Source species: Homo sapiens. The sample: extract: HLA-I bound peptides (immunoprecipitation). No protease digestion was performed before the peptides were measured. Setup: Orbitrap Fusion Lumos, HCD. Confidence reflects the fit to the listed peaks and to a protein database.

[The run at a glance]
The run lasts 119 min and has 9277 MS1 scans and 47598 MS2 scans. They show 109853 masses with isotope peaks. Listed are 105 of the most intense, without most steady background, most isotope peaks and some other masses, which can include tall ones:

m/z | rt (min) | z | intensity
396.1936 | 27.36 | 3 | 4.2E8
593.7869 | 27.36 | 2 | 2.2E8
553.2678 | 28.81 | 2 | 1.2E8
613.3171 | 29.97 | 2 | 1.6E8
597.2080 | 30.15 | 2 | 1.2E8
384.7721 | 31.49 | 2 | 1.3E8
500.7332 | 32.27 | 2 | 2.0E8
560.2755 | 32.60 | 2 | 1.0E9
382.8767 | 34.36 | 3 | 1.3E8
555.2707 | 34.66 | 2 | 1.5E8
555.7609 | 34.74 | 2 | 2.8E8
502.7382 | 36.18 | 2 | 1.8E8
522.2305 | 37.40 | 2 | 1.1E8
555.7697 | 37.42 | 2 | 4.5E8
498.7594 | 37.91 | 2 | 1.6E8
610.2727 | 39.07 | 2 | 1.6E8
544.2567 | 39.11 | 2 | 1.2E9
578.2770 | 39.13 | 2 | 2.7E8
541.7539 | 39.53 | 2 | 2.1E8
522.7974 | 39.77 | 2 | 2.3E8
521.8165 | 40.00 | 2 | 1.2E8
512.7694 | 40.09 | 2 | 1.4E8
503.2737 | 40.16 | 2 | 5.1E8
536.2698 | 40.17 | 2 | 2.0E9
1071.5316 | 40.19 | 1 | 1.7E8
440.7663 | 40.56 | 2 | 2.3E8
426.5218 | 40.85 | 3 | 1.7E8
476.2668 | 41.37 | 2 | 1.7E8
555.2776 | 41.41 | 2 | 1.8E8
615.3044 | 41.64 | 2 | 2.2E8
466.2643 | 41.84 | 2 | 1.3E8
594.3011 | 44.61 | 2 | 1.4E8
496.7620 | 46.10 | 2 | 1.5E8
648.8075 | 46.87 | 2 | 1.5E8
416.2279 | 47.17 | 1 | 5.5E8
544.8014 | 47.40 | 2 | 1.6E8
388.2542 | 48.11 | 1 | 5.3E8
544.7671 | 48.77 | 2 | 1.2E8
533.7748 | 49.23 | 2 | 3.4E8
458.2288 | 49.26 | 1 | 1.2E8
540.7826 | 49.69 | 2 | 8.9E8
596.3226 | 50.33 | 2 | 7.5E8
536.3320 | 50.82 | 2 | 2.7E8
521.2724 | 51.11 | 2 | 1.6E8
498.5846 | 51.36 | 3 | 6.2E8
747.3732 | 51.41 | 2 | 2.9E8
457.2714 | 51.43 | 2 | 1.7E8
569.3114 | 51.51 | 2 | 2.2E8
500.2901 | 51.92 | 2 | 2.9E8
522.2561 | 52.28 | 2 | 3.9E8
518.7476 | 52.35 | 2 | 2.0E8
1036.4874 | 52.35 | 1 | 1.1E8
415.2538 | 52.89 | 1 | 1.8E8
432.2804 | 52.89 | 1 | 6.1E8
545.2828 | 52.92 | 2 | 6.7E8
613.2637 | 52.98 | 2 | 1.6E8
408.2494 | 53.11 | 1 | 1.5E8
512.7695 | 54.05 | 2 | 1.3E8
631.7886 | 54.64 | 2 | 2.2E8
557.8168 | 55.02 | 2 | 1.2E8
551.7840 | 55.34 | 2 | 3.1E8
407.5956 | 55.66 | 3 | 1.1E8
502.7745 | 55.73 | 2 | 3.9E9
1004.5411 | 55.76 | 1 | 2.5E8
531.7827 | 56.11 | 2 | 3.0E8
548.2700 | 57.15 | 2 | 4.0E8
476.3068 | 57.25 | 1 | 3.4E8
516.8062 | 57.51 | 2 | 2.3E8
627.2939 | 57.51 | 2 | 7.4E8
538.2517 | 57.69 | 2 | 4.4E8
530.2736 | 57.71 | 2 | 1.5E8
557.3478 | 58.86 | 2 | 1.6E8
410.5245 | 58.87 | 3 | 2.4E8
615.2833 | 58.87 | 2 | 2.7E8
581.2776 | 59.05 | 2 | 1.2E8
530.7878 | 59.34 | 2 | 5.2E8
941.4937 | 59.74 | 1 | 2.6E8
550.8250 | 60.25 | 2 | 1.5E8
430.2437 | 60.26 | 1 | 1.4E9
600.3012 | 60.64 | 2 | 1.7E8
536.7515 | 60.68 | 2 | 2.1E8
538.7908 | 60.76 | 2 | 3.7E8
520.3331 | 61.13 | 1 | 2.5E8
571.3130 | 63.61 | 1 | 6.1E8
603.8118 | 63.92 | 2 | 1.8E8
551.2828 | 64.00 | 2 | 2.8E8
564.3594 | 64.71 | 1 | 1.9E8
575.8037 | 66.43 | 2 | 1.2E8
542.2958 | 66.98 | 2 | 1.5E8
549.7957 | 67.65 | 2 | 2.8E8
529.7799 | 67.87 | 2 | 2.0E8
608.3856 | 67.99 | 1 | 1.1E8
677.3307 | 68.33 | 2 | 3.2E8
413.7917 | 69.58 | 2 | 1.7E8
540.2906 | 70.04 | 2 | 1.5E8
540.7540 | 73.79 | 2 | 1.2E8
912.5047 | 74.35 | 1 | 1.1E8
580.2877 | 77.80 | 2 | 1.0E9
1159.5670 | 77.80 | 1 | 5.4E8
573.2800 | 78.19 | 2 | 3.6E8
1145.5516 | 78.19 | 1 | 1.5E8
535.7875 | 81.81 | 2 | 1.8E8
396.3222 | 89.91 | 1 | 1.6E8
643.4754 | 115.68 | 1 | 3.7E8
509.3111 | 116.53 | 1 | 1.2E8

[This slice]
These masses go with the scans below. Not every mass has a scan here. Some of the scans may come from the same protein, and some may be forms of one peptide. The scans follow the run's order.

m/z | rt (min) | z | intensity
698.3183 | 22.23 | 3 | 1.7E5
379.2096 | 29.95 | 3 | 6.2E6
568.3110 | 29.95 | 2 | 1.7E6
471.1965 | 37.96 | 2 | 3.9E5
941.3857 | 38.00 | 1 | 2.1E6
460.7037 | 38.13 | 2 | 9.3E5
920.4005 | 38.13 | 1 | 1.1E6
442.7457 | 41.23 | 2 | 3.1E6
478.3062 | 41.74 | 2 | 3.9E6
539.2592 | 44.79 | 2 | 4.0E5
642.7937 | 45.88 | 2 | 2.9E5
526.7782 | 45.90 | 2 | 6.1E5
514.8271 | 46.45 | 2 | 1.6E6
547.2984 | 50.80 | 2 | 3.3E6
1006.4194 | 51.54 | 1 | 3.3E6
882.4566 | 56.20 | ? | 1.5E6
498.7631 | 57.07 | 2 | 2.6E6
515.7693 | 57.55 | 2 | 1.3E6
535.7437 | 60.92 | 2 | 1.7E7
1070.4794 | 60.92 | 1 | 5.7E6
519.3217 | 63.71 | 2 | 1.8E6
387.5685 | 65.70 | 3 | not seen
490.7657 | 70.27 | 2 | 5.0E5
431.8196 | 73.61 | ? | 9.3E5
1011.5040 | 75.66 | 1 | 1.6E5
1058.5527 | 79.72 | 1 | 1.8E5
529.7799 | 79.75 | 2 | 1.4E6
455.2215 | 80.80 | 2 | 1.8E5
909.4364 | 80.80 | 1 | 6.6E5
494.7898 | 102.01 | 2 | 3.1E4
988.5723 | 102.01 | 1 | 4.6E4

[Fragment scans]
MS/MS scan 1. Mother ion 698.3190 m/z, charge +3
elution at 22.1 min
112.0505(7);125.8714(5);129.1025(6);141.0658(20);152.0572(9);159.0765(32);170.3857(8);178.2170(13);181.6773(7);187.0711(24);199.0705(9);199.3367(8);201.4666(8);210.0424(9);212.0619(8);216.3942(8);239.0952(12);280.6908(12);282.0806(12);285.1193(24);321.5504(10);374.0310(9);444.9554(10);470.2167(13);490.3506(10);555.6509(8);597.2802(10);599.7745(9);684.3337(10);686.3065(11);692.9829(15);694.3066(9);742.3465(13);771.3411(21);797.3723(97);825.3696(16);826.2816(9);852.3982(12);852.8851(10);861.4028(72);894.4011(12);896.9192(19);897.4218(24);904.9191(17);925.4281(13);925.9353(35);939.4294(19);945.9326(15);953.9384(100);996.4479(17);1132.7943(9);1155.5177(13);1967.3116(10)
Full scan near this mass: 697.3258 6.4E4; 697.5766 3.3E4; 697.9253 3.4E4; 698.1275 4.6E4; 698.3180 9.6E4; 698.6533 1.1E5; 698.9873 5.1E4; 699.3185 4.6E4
Identified fragments: none made
What it could be: unidentified

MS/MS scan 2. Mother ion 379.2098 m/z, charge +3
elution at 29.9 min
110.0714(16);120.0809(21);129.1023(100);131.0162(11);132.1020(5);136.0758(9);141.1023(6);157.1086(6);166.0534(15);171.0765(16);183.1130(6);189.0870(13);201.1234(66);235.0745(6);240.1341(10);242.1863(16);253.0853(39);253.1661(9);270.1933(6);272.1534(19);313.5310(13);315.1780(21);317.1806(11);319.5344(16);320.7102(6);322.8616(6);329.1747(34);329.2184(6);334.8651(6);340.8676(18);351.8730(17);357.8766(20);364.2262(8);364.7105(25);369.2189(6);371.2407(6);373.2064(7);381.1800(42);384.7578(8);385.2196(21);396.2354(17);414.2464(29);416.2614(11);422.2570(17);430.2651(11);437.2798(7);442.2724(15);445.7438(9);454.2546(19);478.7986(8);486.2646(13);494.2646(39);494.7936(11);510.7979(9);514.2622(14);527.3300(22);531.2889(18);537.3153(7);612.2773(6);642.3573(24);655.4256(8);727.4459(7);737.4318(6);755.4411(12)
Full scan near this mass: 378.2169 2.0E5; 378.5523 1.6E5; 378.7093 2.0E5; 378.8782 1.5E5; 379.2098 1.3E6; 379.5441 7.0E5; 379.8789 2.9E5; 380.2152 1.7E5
Identified fragments: 166.0534 y1, 253.0853 y2, 381.1800 y3, 494.2646 y4, 454.2546 y7^2, 510.7979 y8^2, 340.8676 y8^3, 385.2196 b3, 514.2622 b4, 642.3573 b5, 755.4411 b6, 442.2724 b7^2, 189.0870 y2-64, 235.0745 y2-18, 317.1806 y3-64, 430.2651 y4-64, 422.2570 y7-64^2, 445.7438 y7-17^2, 478.7986 y8-64^2, 737.4318 b6-18, 369.2189 b6-18^2, 201.1234 a2, 486.2646 a4, 727.4459 a6, 357.8766 parent-64^3, 373.2064 parent-18^3, 329.2184 int(LKS), 396.2354 int(REK-18), 414.2464 int(REK), 527.3300 int(LREK)
What it could be:
- DLREKLKSM[Oxidation], 99%
Protein: RNA demethylase ALKBH5 (ALKBH5, Q6P6C2)

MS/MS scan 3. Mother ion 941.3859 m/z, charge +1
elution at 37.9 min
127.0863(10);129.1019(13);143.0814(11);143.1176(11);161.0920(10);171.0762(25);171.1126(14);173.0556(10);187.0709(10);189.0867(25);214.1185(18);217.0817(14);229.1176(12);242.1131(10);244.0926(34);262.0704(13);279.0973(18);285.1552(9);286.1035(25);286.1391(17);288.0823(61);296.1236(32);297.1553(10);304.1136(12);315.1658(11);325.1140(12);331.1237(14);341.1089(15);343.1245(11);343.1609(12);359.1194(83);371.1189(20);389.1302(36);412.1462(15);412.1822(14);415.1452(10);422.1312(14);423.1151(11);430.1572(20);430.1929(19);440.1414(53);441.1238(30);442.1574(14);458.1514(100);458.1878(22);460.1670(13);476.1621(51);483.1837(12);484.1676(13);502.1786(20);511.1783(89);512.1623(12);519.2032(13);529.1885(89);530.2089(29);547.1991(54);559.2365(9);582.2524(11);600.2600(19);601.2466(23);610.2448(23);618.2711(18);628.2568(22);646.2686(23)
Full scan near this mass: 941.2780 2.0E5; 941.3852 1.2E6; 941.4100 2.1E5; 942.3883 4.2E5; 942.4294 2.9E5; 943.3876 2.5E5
Identified fragments: 296.1236 y2, 189.0867 b2, 304.1136 b3, 476.1621 b5, 547.1991 b6, 646.2686 b7, 343.1245 b4-18, 458.1514 b5-18, 529.1885 b6-18, 628.2568 b7-18, 161.0920 a2, 519.2032 a6, 618.2711 a7, 244.0926 int(GDA), 285.1552 int(AVN), 286.1391 int(DAV), 288.0823 int(DGD), 343.1609 int(GDAV), 359.1194 int(DGDA), 389.1302 int(TDGD)
What it could be:
- STDGDAVNY, 99%
Protein: PALM2-AKAP2 fusion protein (PALM2AKAP2, Q9Y2D5)

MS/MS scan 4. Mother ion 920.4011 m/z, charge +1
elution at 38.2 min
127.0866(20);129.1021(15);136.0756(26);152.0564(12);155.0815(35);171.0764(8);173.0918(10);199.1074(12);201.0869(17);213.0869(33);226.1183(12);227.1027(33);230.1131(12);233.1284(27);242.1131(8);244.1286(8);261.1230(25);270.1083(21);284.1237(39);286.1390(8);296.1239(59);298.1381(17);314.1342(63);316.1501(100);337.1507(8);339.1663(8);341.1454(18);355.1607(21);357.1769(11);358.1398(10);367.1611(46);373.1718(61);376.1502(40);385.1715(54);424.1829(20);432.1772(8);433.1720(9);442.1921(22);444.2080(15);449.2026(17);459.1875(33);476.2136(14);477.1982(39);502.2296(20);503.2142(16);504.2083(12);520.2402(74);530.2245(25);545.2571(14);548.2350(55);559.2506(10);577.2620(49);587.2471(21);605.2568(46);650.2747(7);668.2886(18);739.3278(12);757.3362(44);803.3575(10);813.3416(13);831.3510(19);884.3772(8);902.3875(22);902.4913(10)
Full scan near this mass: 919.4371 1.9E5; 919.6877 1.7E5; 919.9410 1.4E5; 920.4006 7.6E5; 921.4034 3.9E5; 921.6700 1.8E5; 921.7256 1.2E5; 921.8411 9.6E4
Identified fragments: 316.1501 y3, 373.1718 y4, 444.2080 y5, 545.2571 y6, 757.3362 y8, 261.1230 b2, 376.1502 b3, 477.1982 b4, 548.2350 b5, 605.2568 b6, 831.3510 b8, 201.0869 y2-18, 298.1381 y3-18, 355.1607 y4-18, 739.3278 y8-18, 459.1875 b4-18, 530.2245 b5-18, 587.2471 b6-18, 813.3416 b8-18, 233.1284 a2, 449.2026 a4, 520.2402 a5, 577.2620 a6, 803.3575 a8, 902.3875 parent-18, 127.0866 int(GP-28), 155.0815 int(GP), 173.0918 int(TA), 199.1074 int(PE-28), 213.0869 int(PD), 226.1183 int(AGP), 227.1027 int(PE), 230.1131 int(TAG), 284.1237 int(GPE), 296.1239 int(PDT-18), 314.1342 int(PDT), 385.1715 int(PDTA), 442.1921 int(PDTAG), 136.0756 imm Y
What it could be:
- YPDTAGPEA, 99%
Protein: Coronin-1C (CORO1C, Q9ULV4) (or a close relative)

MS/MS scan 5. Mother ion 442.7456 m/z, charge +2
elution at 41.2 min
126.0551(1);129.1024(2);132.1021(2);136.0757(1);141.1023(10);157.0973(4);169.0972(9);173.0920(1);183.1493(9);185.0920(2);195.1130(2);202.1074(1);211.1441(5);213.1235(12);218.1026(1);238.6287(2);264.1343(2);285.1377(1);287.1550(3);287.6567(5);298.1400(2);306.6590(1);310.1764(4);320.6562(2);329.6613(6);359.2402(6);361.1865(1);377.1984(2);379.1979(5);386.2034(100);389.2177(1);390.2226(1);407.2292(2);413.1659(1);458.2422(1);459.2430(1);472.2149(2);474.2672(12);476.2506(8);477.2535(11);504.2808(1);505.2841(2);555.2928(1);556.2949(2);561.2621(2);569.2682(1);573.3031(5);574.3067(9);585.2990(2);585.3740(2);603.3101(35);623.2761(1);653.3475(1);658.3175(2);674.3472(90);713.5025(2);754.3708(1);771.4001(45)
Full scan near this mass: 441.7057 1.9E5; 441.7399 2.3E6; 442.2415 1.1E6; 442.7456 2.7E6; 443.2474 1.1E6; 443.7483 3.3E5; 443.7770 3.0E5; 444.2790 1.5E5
Identified fragments: 132.1021 y1, 359.2402 y3, 474.2672 y4, 603.3101 y5, 674.3472 y6, 771.4001 y7, 386.2034 y7^2, 211.1441 b2, 377.1984 b7^2, 585.2990 y5-18, 754.3708 y7-17, 183.1493 a2, 141.1023 int(PA-28), 169.0972 int(PA), 298.1400 int(PAE), 413.1659 int(PAED), 472.2149 int(AEDR), 569.2682 int(PAEDR)
What it could be:
- LPAEDRAL, 99%
Protein: PALM2-AKAP2 fusion protein (PALM2AKAP2, Q9Y2D5)

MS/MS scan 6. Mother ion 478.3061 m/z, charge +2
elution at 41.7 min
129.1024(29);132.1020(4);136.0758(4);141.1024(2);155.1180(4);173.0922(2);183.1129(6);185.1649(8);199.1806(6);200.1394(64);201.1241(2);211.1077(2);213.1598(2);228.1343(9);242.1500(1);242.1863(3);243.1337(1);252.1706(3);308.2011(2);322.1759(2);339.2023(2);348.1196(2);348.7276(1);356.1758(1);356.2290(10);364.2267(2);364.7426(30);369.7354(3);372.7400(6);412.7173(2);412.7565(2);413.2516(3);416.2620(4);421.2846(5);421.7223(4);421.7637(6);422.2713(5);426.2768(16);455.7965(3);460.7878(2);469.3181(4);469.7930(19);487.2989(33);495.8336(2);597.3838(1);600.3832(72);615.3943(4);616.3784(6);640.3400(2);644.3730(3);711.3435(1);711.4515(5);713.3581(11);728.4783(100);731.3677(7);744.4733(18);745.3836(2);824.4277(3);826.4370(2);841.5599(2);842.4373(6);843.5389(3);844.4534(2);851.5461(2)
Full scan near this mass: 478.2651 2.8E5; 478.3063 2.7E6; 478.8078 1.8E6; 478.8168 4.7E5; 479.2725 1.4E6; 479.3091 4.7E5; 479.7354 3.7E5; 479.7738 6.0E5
Identified fragments: 132.1020 y1, 416.2620 y3, 487.2989 y4, 600.3832 y5, 728.4783 y6, 364.7426 y6^2, 841.5599 y7, 421.2846 y7^2, 228.1343 b2, 356.2290 b3, 469.3181 b4, 348.7276 b6^2, 412.7565 b7^2, 242.1500 y2-18, 243.1337 y2-17, 711.4515 y6-17, 211.1077 b2-17, 339.2023 b3-17, 200.1394 a2, 469.7930 parent-17^2, 242.1863 int(IK)
What it could be:
- NIKLARQL, 99%
Protein: Protein phosphatase inhibitor 2 (PPP1R2, P41236) (or a close relative)
Probable second peptide in the scan: LPARDSPSL (2+), giving 640.3400 b6, 745.3836 y7, 824.4277 b8, 842.4373 y8

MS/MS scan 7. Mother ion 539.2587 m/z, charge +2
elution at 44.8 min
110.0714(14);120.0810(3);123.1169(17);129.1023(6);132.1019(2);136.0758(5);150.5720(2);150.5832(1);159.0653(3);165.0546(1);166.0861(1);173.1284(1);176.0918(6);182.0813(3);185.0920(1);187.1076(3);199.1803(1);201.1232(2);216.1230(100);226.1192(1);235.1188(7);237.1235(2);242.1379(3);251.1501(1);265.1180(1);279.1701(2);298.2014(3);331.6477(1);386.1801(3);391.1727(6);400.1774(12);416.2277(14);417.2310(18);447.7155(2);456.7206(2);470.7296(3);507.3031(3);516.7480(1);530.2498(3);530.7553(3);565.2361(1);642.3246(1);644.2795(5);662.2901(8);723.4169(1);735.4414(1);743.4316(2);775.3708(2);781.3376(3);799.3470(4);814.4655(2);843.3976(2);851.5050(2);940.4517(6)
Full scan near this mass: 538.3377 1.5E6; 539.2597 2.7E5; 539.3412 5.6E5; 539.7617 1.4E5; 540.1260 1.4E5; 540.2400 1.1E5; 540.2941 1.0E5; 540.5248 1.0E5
Identified fragments: 166.0861 y1, 279.1701 y2, 416.2277 y3, 642.3246 y5, 843.3976 y7, 940.4517 y8, 470.7296 y8^2, 235.1188 b2, 662.2901 b6, 331.6477 b6^2, 799.3470 b7, 400.1774 b7^2, 456.7206 b8^2, 644.2795 b6-18, 781.3376 b7-18, 391.1727 b7-18^2, 447.7155 b8-18^2, 530.2498 parent-18^2, 110.0714 imm H, 120.0810 imm F, 530.7553 parent-18^2+i
What it could be:
- HPSNPEHLF, 99%
Protein: Nucleoporin Nup43 (NUP43, Q8NFH3)

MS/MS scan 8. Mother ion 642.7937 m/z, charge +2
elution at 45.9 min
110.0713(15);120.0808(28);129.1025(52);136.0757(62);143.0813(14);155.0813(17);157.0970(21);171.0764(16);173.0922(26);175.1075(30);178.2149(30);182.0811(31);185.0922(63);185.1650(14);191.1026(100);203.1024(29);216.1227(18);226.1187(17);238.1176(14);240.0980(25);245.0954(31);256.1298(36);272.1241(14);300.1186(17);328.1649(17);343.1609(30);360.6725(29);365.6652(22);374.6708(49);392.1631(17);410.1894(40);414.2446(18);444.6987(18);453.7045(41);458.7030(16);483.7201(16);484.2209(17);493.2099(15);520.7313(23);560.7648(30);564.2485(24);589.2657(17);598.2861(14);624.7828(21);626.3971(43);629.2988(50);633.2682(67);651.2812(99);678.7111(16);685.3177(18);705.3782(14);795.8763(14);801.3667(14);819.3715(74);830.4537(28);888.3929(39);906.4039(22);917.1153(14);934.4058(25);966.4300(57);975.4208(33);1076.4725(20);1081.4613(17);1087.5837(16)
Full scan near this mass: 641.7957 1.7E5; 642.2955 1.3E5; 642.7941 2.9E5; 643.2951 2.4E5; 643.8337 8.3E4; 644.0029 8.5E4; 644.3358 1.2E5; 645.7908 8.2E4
Identified fragments: 191.1026 y2, 245.0954 b2, 392.1631 b3, 493.2099 b4, 564.2485 b5, 651.2812 b6, 819.3715 b8, 906.4039 b9, 173.0922 y2-18, 328.1649 b3-64, 633.2682 b6-18, 801.3667 b8-18, 888.3929 b9-18, 975.4208 b10-18, 1076.4725 b11-18, 238.1176 int(ASP-18), 256.1298 int(ASP), 343.1609 int(SPAS), 120.0808 imm F
What it could be:
- M[Oxidation]PFTASPASSTTA, 98%
Protein: PDZ and LIM domain protein 1 (PDLIM1, O00151)

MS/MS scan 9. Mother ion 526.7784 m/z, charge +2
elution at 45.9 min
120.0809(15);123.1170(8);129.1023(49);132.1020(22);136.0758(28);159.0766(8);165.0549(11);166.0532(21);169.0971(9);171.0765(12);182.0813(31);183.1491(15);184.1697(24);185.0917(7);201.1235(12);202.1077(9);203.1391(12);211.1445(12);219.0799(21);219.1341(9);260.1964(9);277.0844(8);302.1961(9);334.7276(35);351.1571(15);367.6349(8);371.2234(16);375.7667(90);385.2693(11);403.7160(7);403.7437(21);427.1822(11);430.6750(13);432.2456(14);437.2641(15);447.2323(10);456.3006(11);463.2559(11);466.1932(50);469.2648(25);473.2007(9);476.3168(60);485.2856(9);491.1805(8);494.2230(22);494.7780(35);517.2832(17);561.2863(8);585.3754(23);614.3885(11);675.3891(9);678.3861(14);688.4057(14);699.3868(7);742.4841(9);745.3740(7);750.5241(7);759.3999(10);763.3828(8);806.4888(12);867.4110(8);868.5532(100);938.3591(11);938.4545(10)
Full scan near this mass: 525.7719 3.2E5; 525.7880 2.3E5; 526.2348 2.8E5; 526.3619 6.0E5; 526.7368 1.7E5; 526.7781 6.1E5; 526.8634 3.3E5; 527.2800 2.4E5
Identified fragments: 132.1020 y1, 203.1391 y2, 678.3861 y6, 806.4888 y7, 403.7437 y7^2, 469.2648 y8^2, 763.3828 b6, 614.3885 y6-64, 742.4841 y7-64, 437.2641 y8-64^2, 699.3868 b6-64, 745.3740 b6-18, 219.0799 a2, 494.7780 parent-64^2
What it could be:
- DMKM[Oxidation]KISAL, 90%
Protein: Active breakpoint cluster region-related protein (ABR, Q12979)

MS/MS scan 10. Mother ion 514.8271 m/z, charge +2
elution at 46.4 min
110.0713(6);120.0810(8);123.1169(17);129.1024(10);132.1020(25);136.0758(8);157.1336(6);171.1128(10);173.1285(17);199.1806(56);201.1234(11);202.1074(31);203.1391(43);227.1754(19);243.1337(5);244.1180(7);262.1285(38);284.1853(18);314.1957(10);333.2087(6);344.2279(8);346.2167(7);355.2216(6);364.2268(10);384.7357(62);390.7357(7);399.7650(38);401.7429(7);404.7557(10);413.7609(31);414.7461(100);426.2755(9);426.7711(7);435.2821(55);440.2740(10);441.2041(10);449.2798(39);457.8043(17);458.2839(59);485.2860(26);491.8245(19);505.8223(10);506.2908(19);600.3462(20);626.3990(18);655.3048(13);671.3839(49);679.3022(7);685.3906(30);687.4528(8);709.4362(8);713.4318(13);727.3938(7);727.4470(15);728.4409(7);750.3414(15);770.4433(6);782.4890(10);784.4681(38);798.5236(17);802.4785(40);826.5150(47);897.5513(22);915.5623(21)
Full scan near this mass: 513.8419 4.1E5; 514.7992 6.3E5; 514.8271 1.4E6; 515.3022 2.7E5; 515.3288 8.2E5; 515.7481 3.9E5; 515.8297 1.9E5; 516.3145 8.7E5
Identified fragments: 132.1020 y1, 203.1391 y2, 687.4528 y6, 344.2279 y6^2, 802.4785 y7, 401.7429 y7^2, 915.5623 y8, 458.2839 y8^2, 227.1754 b2, 626.3990 b5, 727.4470 b6, 364.2268 b6^2, 826.5150 b7, 413.7609 b7^2, 897.5513 b8, 449.2798 b8^2, 784.4681 y7-18, 709.4362 b6-18, 355.2216 b6-18^2, 404.7557 b7-18^2, 440.2740 b8-18^2, 199.1806 a2, 798.5236 a7, 505.8223 parent-18^2, 171.1128 int(VA), 173.1285 int(TV-28), 201.1234 int(TV)
What it could be:
- LLDRKTVAL, 99%
Protein: Serine/threonine-protein kinase Nek6 (NEK6, Q9HC98)

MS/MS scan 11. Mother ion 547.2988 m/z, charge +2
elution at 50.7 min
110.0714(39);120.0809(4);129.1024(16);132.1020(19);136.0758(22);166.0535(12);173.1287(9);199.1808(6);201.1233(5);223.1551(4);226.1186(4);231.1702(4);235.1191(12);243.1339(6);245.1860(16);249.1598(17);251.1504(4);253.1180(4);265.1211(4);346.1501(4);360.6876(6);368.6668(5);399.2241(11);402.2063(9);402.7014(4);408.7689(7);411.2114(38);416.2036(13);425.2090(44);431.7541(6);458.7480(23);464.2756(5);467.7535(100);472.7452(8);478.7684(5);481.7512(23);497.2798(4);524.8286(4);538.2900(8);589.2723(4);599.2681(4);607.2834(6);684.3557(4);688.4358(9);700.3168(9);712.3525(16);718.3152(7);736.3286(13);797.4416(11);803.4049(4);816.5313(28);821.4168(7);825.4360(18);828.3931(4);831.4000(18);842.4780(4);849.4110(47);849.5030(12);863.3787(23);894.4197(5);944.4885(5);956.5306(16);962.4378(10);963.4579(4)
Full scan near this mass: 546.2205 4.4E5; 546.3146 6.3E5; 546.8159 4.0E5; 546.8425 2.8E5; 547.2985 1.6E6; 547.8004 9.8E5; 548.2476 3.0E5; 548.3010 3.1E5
Identified fragments: 132.1020 y1, 245.1860 y2, 956.5306 y8, 478.7684 y8^2, 235.1191 b2, 607.2834 b5, 736.3286 b6, 368.6668 b6^2, 849.4110 b7, 425.2090 b7^2, 481.7512 b8^2, 346.1501 b3-18, 589.2723 b5-18, 718.3152 b6-18, 831.4000 b7-18, 416.2036 b7-18^2, 944.4885 b8-18, 472.7452 b8-18^2, 821.4168 a7, 538.2900 parent-18^2, 599.2681 int(PEKDE), 712.3525 int(PEKDEL), 110.0714 imm H
What it could be:
- HPEKDELIL, 99%
Protein: Kelch domain-containing protein 4 (KLHDC4, Q8TBB5)

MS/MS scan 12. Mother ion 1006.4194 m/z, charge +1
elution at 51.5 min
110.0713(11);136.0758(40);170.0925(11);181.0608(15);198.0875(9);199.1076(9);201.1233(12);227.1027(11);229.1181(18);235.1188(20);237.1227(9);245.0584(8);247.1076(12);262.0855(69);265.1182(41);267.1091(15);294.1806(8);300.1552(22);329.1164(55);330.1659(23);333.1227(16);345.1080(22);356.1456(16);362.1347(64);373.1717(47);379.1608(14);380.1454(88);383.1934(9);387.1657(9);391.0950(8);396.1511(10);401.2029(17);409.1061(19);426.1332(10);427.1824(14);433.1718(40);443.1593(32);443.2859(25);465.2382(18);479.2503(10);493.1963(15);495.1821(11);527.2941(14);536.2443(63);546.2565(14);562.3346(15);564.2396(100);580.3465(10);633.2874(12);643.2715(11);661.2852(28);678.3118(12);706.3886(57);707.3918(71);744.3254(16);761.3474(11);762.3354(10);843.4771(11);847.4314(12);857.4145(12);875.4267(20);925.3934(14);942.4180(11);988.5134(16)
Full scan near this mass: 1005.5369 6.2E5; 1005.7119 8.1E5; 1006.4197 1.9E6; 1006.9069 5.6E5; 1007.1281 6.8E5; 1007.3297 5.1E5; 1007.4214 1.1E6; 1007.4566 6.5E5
Identified fragments: 329.1164 y2, 443.1593 y3, 265.1182 b2, 380.1454 b3, 678.3118 b6, 379.1608 y3-64, 546.2565 b5-18, 661.2852 b6-17, 761.3474 b7-64, 237.1227 a2, 942.4180 parent-64, 300.1552 int(DLA), 330.1659 int(TDL), 333.1227 int(ANM[Oxidation]), 401.2029 int(TDLA), 136.0758 imm Y
What it could be:
- YTDLANM[Oxidation]Y, 99%
Protein: Interferon-induced protein with tetratricopeptide repeats 5 (IFIT5, Q13325)

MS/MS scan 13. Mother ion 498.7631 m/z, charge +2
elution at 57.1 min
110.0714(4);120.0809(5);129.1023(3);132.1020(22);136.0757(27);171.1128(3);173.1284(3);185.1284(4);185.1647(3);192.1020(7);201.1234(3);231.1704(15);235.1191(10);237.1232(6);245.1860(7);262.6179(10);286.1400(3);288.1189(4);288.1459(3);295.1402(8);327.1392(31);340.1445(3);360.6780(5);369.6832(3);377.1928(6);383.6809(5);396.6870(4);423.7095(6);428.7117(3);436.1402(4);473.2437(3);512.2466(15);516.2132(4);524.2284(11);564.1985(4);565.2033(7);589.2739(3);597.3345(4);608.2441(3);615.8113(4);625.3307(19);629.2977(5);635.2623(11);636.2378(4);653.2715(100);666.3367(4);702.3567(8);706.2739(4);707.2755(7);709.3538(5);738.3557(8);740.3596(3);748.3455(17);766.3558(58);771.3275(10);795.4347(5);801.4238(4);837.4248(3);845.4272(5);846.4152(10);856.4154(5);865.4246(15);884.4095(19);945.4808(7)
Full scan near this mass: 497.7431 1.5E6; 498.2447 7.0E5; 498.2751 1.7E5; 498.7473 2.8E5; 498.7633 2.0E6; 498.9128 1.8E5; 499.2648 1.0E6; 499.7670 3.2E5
Identified fragments: 132.1020 y1, 231.1704 y2, 235.1191 b2, 377.1928 b4, 524.2284 b5, 262.6179 b5^2, 653.2715 b6, 327.1392 b6^2, 766.3558 b7, 383.6809 b7^2, 865.4246 b8, 288.1459 b3-18, 589.2739 b6-64, 635.2623 b6-18, 702.3567 b7-64, 748.3455 b7-18, 801.4238 b8-64, 738.3557 a7, 837.4248 a8, 516.2132 int(PAAM[Oxidation]E), 629.2977 int(PAAM[Oxidation]EL), 110.0714 imm H
What it could be:
- HPAAM[Oxidation]ELVL, 99%
Protein: Kinesin-like protein KIF13A (KIF13A, Q9H1H9)

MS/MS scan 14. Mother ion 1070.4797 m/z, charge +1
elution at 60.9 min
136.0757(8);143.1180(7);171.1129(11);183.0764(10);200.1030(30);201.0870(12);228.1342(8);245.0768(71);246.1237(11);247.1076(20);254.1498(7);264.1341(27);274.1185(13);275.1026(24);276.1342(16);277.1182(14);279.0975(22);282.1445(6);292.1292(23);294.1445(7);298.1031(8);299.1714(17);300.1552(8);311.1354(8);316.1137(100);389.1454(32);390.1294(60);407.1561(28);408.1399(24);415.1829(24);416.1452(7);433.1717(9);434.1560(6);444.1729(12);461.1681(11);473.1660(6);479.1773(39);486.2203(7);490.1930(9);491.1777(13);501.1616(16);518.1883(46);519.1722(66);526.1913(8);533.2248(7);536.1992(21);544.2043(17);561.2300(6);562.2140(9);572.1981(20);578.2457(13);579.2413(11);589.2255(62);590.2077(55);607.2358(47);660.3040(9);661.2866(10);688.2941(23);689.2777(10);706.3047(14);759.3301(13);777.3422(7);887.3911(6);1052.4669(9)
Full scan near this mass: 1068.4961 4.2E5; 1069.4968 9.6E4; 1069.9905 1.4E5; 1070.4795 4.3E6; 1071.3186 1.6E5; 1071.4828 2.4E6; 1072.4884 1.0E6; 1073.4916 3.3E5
Identified fragments: 294.1445 y2, 292.1292 b2, 407.1561 b3, 536.1992 b4, 607.2358 b5, 706.3047 b6, 777.3422 b7, 276.1342 y2-18, 518.1883 b4-18, 519.1722 b4-17, 589.2255 b5-18, 590.2077 b5-17, 688.2941 b6-18, 689.2777 b6-17, 759.3301 b7-18, 887.3911 b8-18, 264.1341 a2, 579.2413 a5, 1052.4669 parent-18, 282.1445 int(EAV-18), 298.1031 int(DEA-18), 299.1714 int(VAQ), 300.1552 int(EAV), 316.1137 int(DEA), 390.1294 int(YDE-18), 408.1399 int(YDE), 415.1829 int(DEAV), 479.1773 int(YDEA), 136.0757 imm Y
What it could be:
- QYDEAVAQF, 99%
Protein: Nuclear autoantigenic sperm protein (NASP, P49321)

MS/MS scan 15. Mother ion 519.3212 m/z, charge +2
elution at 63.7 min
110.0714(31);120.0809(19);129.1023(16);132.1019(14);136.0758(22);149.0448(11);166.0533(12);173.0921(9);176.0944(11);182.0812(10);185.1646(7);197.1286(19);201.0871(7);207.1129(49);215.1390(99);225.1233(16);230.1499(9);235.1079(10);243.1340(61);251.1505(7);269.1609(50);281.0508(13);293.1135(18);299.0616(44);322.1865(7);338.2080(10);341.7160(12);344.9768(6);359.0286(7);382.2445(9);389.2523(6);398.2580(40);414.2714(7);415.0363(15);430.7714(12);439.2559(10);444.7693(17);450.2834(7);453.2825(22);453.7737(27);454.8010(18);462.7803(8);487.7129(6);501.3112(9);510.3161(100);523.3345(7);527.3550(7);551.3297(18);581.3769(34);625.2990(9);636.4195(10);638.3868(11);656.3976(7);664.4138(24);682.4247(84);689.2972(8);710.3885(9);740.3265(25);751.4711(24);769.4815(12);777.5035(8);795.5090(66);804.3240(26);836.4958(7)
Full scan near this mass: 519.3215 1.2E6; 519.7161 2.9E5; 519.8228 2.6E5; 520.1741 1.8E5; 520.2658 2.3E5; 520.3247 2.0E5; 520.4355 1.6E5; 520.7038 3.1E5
Identified fragments: 132.1019 y1, 269.1609 y2, 382.2445 y3, 453.2825 y4, 581.3769 y5, 682.4247 y6, 341.7160 y6^2, 795.5090 y7, 398.2580 y7^2, 454.8010 y8^2, 243.1340 b2, 656.3976 b6, 769.4815 b7, 453.7737 b8^2, 251.1505 y2-18, 664.4138 y6-18, 777.5035 y7-18, 389.2523 y7-18^2, 225.1233 b2-18, 338.2080 b3-18, 439.2559 b4-18, 638.3868 b6-18, 751.4711 b7-18, 444.7693 b8-18^2, 215.1390 a2, 510.3161 parent-18^2, 230.1499 int(TK), 322.1865 int(ALH), 414.2714 int(LTKA), 450.2834 int(KALH), 110.0714 imm H
What it could be:
- ELLTKALHL, 99%
Protein: E3 SUMO-protein ligase PIAS1 (PIAS1, O75925)

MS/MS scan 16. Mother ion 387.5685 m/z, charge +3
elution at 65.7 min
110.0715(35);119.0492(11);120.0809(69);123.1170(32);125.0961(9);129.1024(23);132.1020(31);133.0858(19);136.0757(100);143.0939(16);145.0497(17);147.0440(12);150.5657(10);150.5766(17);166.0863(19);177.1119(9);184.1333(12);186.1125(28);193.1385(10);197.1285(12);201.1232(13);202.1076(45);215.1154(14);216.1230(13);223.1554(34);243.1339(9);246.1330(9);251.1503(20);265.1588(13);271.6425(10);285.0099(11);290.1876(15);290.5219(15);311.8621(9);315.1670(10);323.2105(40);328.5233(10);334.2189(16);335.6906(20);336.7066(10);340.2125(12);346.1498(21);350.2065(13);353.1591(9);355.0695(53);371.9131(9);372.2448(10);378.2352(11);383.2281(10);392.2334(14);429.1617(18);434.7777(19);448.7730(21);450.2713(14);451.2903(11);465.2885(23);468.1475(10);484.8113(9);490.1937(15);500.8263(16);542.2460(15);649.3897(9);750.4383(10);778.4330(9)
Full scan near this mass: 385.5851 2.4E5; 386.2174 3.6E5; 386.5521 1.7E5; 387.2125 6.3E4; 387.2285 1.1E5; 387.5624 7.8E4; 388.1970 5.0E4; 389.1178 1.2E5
Identified fragments: none made
What it could be: none found

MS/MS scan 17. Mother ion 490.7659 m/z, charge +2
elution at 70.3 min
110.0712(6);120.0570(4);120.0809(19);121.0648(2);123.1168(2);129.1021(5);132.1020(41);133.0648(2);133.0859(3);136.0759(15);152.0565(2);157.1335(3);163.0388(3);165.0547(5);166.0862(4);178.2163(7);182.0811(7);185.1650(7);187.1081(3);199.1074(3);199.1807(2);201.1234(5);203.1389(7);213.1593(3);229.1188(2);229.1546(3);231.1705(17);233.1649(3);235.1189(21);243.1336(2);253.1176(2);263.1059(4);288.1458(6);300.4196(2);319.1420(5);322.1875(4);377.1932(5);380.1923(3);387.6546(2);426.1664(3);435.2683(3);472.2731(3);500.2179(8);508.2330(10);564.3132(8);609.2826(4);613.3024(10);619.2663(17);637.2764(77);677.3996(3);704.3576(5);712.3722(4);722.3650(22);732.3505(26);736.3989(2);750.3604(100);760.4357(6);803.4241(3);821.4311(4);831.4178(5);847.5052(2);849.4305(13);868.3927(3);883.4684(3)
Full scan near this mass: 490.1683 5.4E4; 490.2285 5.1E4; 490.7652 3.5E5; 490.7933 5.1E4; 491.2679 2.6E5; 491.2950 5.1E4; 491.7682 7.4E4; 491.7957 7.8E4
Relative to scan 13, the neutral mass is about 15.99 Da lighter. The peaks in common include that scan's b2, b4, y1 and y2. Moved by the same mass, divided by the ion's charge: scan 13's b5 to 508.2330, b6 to 637.2764, b6^2 to 319.1420, b7 to 750.3604, b8 to 849.4305.
Identified fragments: 132.1020 y1, 231.1705 y2, 235.1189 b2, 377.1932 b4, 508.2330 b5, 637.2764 b6, 319.1420 b6^2, 750.3604 b7, 849.4305 b8, 213.1593 y2-18, 288.1458 b3-18, 619.2663 b6-18, 732.3505 b7-18, 831.4178 b8-18, 609.2826 a6, 722.3650 a7, 821.4311 a8, 243.1336 int(EL), 500.2179 int(PAAME), 613.3024 int(PAAMEL), 110.0712 imm H
What it could be:
- HPAAMELVL, 99%
Protein: Kinesin-like protein KIF13A (KIF13A, Q9H1H9)

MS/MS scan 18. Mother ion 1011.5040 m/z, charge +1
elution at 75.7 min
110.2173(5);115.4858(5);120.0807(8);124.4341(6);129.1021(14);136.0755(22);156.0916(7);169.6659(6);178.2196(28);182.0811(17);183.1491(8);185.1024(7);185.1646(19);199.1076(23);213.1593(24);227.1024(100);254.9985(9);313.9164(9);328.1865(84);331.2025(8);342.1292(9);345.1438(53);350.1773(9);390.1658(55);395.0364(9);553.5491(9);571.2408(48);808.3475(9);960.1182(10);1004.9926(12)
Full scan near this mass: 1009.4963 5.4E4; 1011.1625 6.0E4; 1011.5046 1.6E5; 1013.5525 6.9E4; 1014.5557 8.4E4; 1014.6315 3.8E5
Identified fragments: 182.0811 y1, 345.1438 y2, 571.2408 y4, 213.1593 b2, 328.1865 b3, 185.1646 a2, 199.1076 int(PE-28), 227.1024 int(PE), 390.1658 int(PEY), 136.0755 imm Y
What it could be:
- LVDLPEYY, 90%
Protein: Superkiller complex protein 2 (SKIC2, Q15477)

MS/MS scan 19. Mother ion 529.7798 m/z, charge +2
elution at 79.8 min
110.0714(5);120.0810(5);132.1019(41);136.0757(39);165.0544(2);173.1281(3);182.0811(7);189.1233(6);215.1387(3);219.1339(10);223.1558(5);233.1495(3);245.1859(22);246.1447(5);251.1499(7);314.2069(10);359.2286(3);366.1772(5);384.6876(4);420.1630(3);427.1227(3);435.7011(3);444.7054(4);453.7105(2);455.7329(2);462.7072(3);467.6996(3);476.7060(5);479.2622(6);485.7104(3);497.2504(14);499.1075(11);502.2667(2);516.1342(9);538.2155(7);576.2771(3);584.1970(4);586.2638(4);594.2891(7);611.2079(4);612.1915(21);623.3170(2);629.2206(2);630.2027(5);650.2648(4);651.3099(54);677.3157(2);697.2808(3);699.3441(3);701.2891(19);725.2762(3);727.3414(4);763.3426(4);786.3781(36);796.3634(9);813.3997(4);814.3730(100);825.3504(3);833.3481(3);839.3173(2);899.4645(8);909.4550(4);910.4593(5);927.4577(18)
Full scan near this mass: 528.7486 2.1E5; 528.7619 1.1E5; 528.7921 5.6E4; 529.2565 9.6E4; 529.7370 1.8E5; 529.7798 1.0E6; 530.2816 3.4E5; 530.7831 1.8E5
Identified fragments: 132.1019 y1, 245.1859 y2, 251.1499 b2, 366.1772 b3, 479.2622 b4, 594.2891 b5, 651.3099 b6, 814.3730 b7, 927.4577 b8, 576.2771 b5-18, 796.3634 b7-18, 909.4550 b8-18, 223.1558 a2, 623.3170 a6, 786.3781 a7, 899.4645 a8, 110.0714 imm H, 136.0757 imm Y
What it could be:
- HIDLDGYLL, 99%
Protein: BMP-binding endothelial regulator protein (BMPER, Q8N8U9)

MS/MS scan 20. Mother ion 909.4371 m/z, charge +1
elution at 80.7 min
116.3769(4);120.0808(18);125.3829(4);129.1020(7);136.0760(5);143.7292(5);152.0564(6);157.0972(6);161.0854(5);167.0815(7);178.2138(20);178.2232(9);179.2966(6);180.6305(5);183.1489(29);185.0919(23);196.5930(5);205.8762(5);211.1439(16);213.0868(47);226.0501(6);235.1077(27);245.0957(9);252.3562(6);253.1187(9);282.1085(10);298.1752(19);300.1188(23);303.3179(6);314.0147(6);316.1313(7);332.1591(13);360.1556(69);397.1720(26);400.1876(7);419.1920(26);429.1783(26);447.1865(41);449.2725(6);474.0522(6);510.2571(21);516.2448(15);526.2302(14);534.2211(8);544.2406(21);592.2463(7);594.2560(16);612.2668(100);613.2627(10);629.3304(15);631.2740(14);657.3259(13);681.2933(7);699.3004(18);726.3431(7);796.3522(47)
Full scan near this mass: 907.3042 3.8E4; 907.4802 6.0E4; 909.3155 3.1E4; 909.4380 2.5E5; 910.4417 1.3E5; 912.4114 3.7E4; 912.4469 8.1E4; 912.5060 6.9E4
Identified fragments: 253.1187 y2, 400.1876 y3, 612.2668 y5, 699.3004 y6, 796.3522 y7, 211.1439 b2, 298.1752 b3, 510.2571 b5, 657.3259 b6, 235.1077 y2-18, 594.2560 y5-18, 681.2933 y6-18, 726.3431 b7-18, 183.1489 a2, 629.3304 a6, 282.1085 int(SPD-18), 300.1188 int(SPD), 360.1556 int(PDF), 397.1720 int(PSPD), 447.1865 int(SPDF), 544.2406 int(PSPDF), 631.2740 int(PSPDFS), 120.0808 imm F
What it could be:
- IPSPDFSF, 99%
Protein: Tudor and KH domain-containing protein (TDRKH, Q9Y2W6)

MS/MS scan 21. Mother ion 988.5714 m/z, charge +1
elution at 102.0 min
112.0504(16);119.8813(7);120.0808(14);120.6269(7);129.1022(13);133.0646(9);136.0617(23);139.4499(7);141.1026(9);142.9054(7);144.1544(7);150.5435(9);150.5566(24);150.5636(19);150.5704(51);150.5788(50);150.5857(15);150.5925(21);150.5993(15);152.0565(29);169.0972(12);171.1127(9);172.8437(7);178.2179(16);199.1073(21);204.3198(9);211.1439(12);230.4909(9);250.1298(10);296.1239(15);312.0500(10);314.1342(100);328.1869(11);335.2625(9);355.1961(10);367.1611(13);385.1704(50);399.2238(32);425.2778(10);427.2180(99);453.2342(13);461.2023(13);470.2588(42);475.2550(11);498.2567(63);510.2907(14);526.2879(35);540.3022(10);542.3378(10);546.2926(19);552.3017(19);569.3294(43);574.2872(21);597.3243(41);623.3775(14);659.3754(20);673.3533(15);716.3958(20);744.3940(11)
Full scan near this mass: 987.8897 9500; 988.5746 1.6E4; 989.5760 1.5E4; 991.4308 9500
Identified fragments: 169.0972 b2, 385.1704 b4, 498.2567 b5, 597.3243 b6, 744.3940 b7, 367.1611 b4-18, 141.1026 a2, 470.2588 a5, 569.3294 a6, 716.3958 a7, 120.0808 imm F
What it could be:
- APTDLVFIL, 90%
Protein: Collagen alpha-1(XXI) chain (COL21A1, Q96P44)

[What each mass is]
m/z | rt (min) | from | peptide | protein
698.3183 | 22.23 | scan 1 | not assigned | -
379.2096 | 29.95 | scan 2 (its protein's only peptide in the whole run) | DLREKLKSM[Oxidation] | ALKBH5 (rests on one peptide)
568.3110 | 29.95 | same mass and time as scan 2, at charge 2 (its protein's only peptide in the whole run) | DLREKLKSM[Oxidation] | ALKBH5 (rests on one peptide)
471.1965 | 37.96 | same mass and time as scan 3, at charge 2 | STDGDAVNY | PALM2AKAP2
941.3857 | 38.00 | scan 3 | STDGDAVNY | PALM2AKAP2
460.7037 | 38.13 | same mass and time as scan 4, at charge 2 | YPDTAGPEA | CORO1C (or a close relative)
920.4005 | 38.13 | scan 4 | YPDTAGPEA | CORO1C (or a close relative)
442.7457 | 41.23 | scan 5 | LPAEDRAL | PALM2AKAP2
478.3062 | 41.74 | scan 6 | NIKLARQL | PPP1R2 (or a close relative)
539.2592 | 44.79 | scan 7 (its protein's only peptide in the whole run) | HPSNPEHLF | NUP43 (rests on one peptide)
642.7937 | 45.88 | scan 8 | M[Oxidation]PFTASPASSTTA | PDLIM1
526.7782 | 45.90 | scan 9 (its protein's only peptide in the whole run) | DMKM[Oxidation]KISAL | ABR (rests on one peptide)
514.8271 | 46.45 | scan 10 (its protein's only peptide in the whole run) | LLDRKTVAL | NEK6 (rests on one peptide)
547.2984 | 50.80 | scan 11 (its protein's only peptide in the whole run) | HPEKDELIL | KLHDC4 (rests on one peptide)
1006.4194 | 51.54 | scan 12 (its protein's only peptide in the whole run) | YTDLANM[Oxidation]Y | IFIT5 (rests on one peptide)
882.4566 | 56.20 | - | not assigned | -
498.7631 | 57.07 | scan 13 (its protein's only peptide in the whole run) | HPAAM[Oxidation]ELVL | KIF13A (rests on one peptide)
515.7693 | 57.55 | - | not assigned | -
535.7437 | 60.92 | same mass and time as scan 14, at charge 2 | QYDEAVAQF | NASP
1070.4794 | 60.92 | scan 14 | QYDEAVAQF | NASP
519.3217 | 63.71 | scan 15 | ELLTKALHL | PIAS1
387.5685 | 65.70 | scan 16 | not assigned | -
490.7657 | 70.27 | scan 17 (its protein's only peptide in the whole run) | HPAAMELVL | KIF13A (rests on one peptide)
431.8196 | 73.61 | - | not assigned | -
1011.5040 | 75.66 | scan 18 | LVDLPEYY | SKIC2
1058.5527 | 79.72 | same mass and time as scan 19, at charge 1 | HIDLDGYLL | BMPER
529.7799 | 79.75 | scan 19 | HIDLDGYLL | BMPER
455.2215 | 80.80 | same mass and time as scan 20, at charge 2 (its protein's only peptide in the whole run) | IPSPDFSF | TDRKH (rests on one peptide)
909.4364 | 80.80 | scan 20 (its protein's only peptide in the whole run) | IPSPDFSF | TDRKH (rests on one peptide)
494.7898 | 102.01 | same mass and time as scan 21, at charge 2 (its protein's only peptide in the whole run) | APTDLVFIL | COL21A1 (rests on one peptide)
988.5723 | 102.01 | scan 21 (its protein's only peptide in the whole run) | APTDLVFIL | COL21A1 (rests on one peptide)

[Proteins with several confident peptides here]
- Scans 3 and 5: 2 peptides of PALM2-AKAP2 fusion protein (PALM2AKAP2, Q9Y2D5). These scans cover residues 128-136 and 875-882 of its 1103 residues.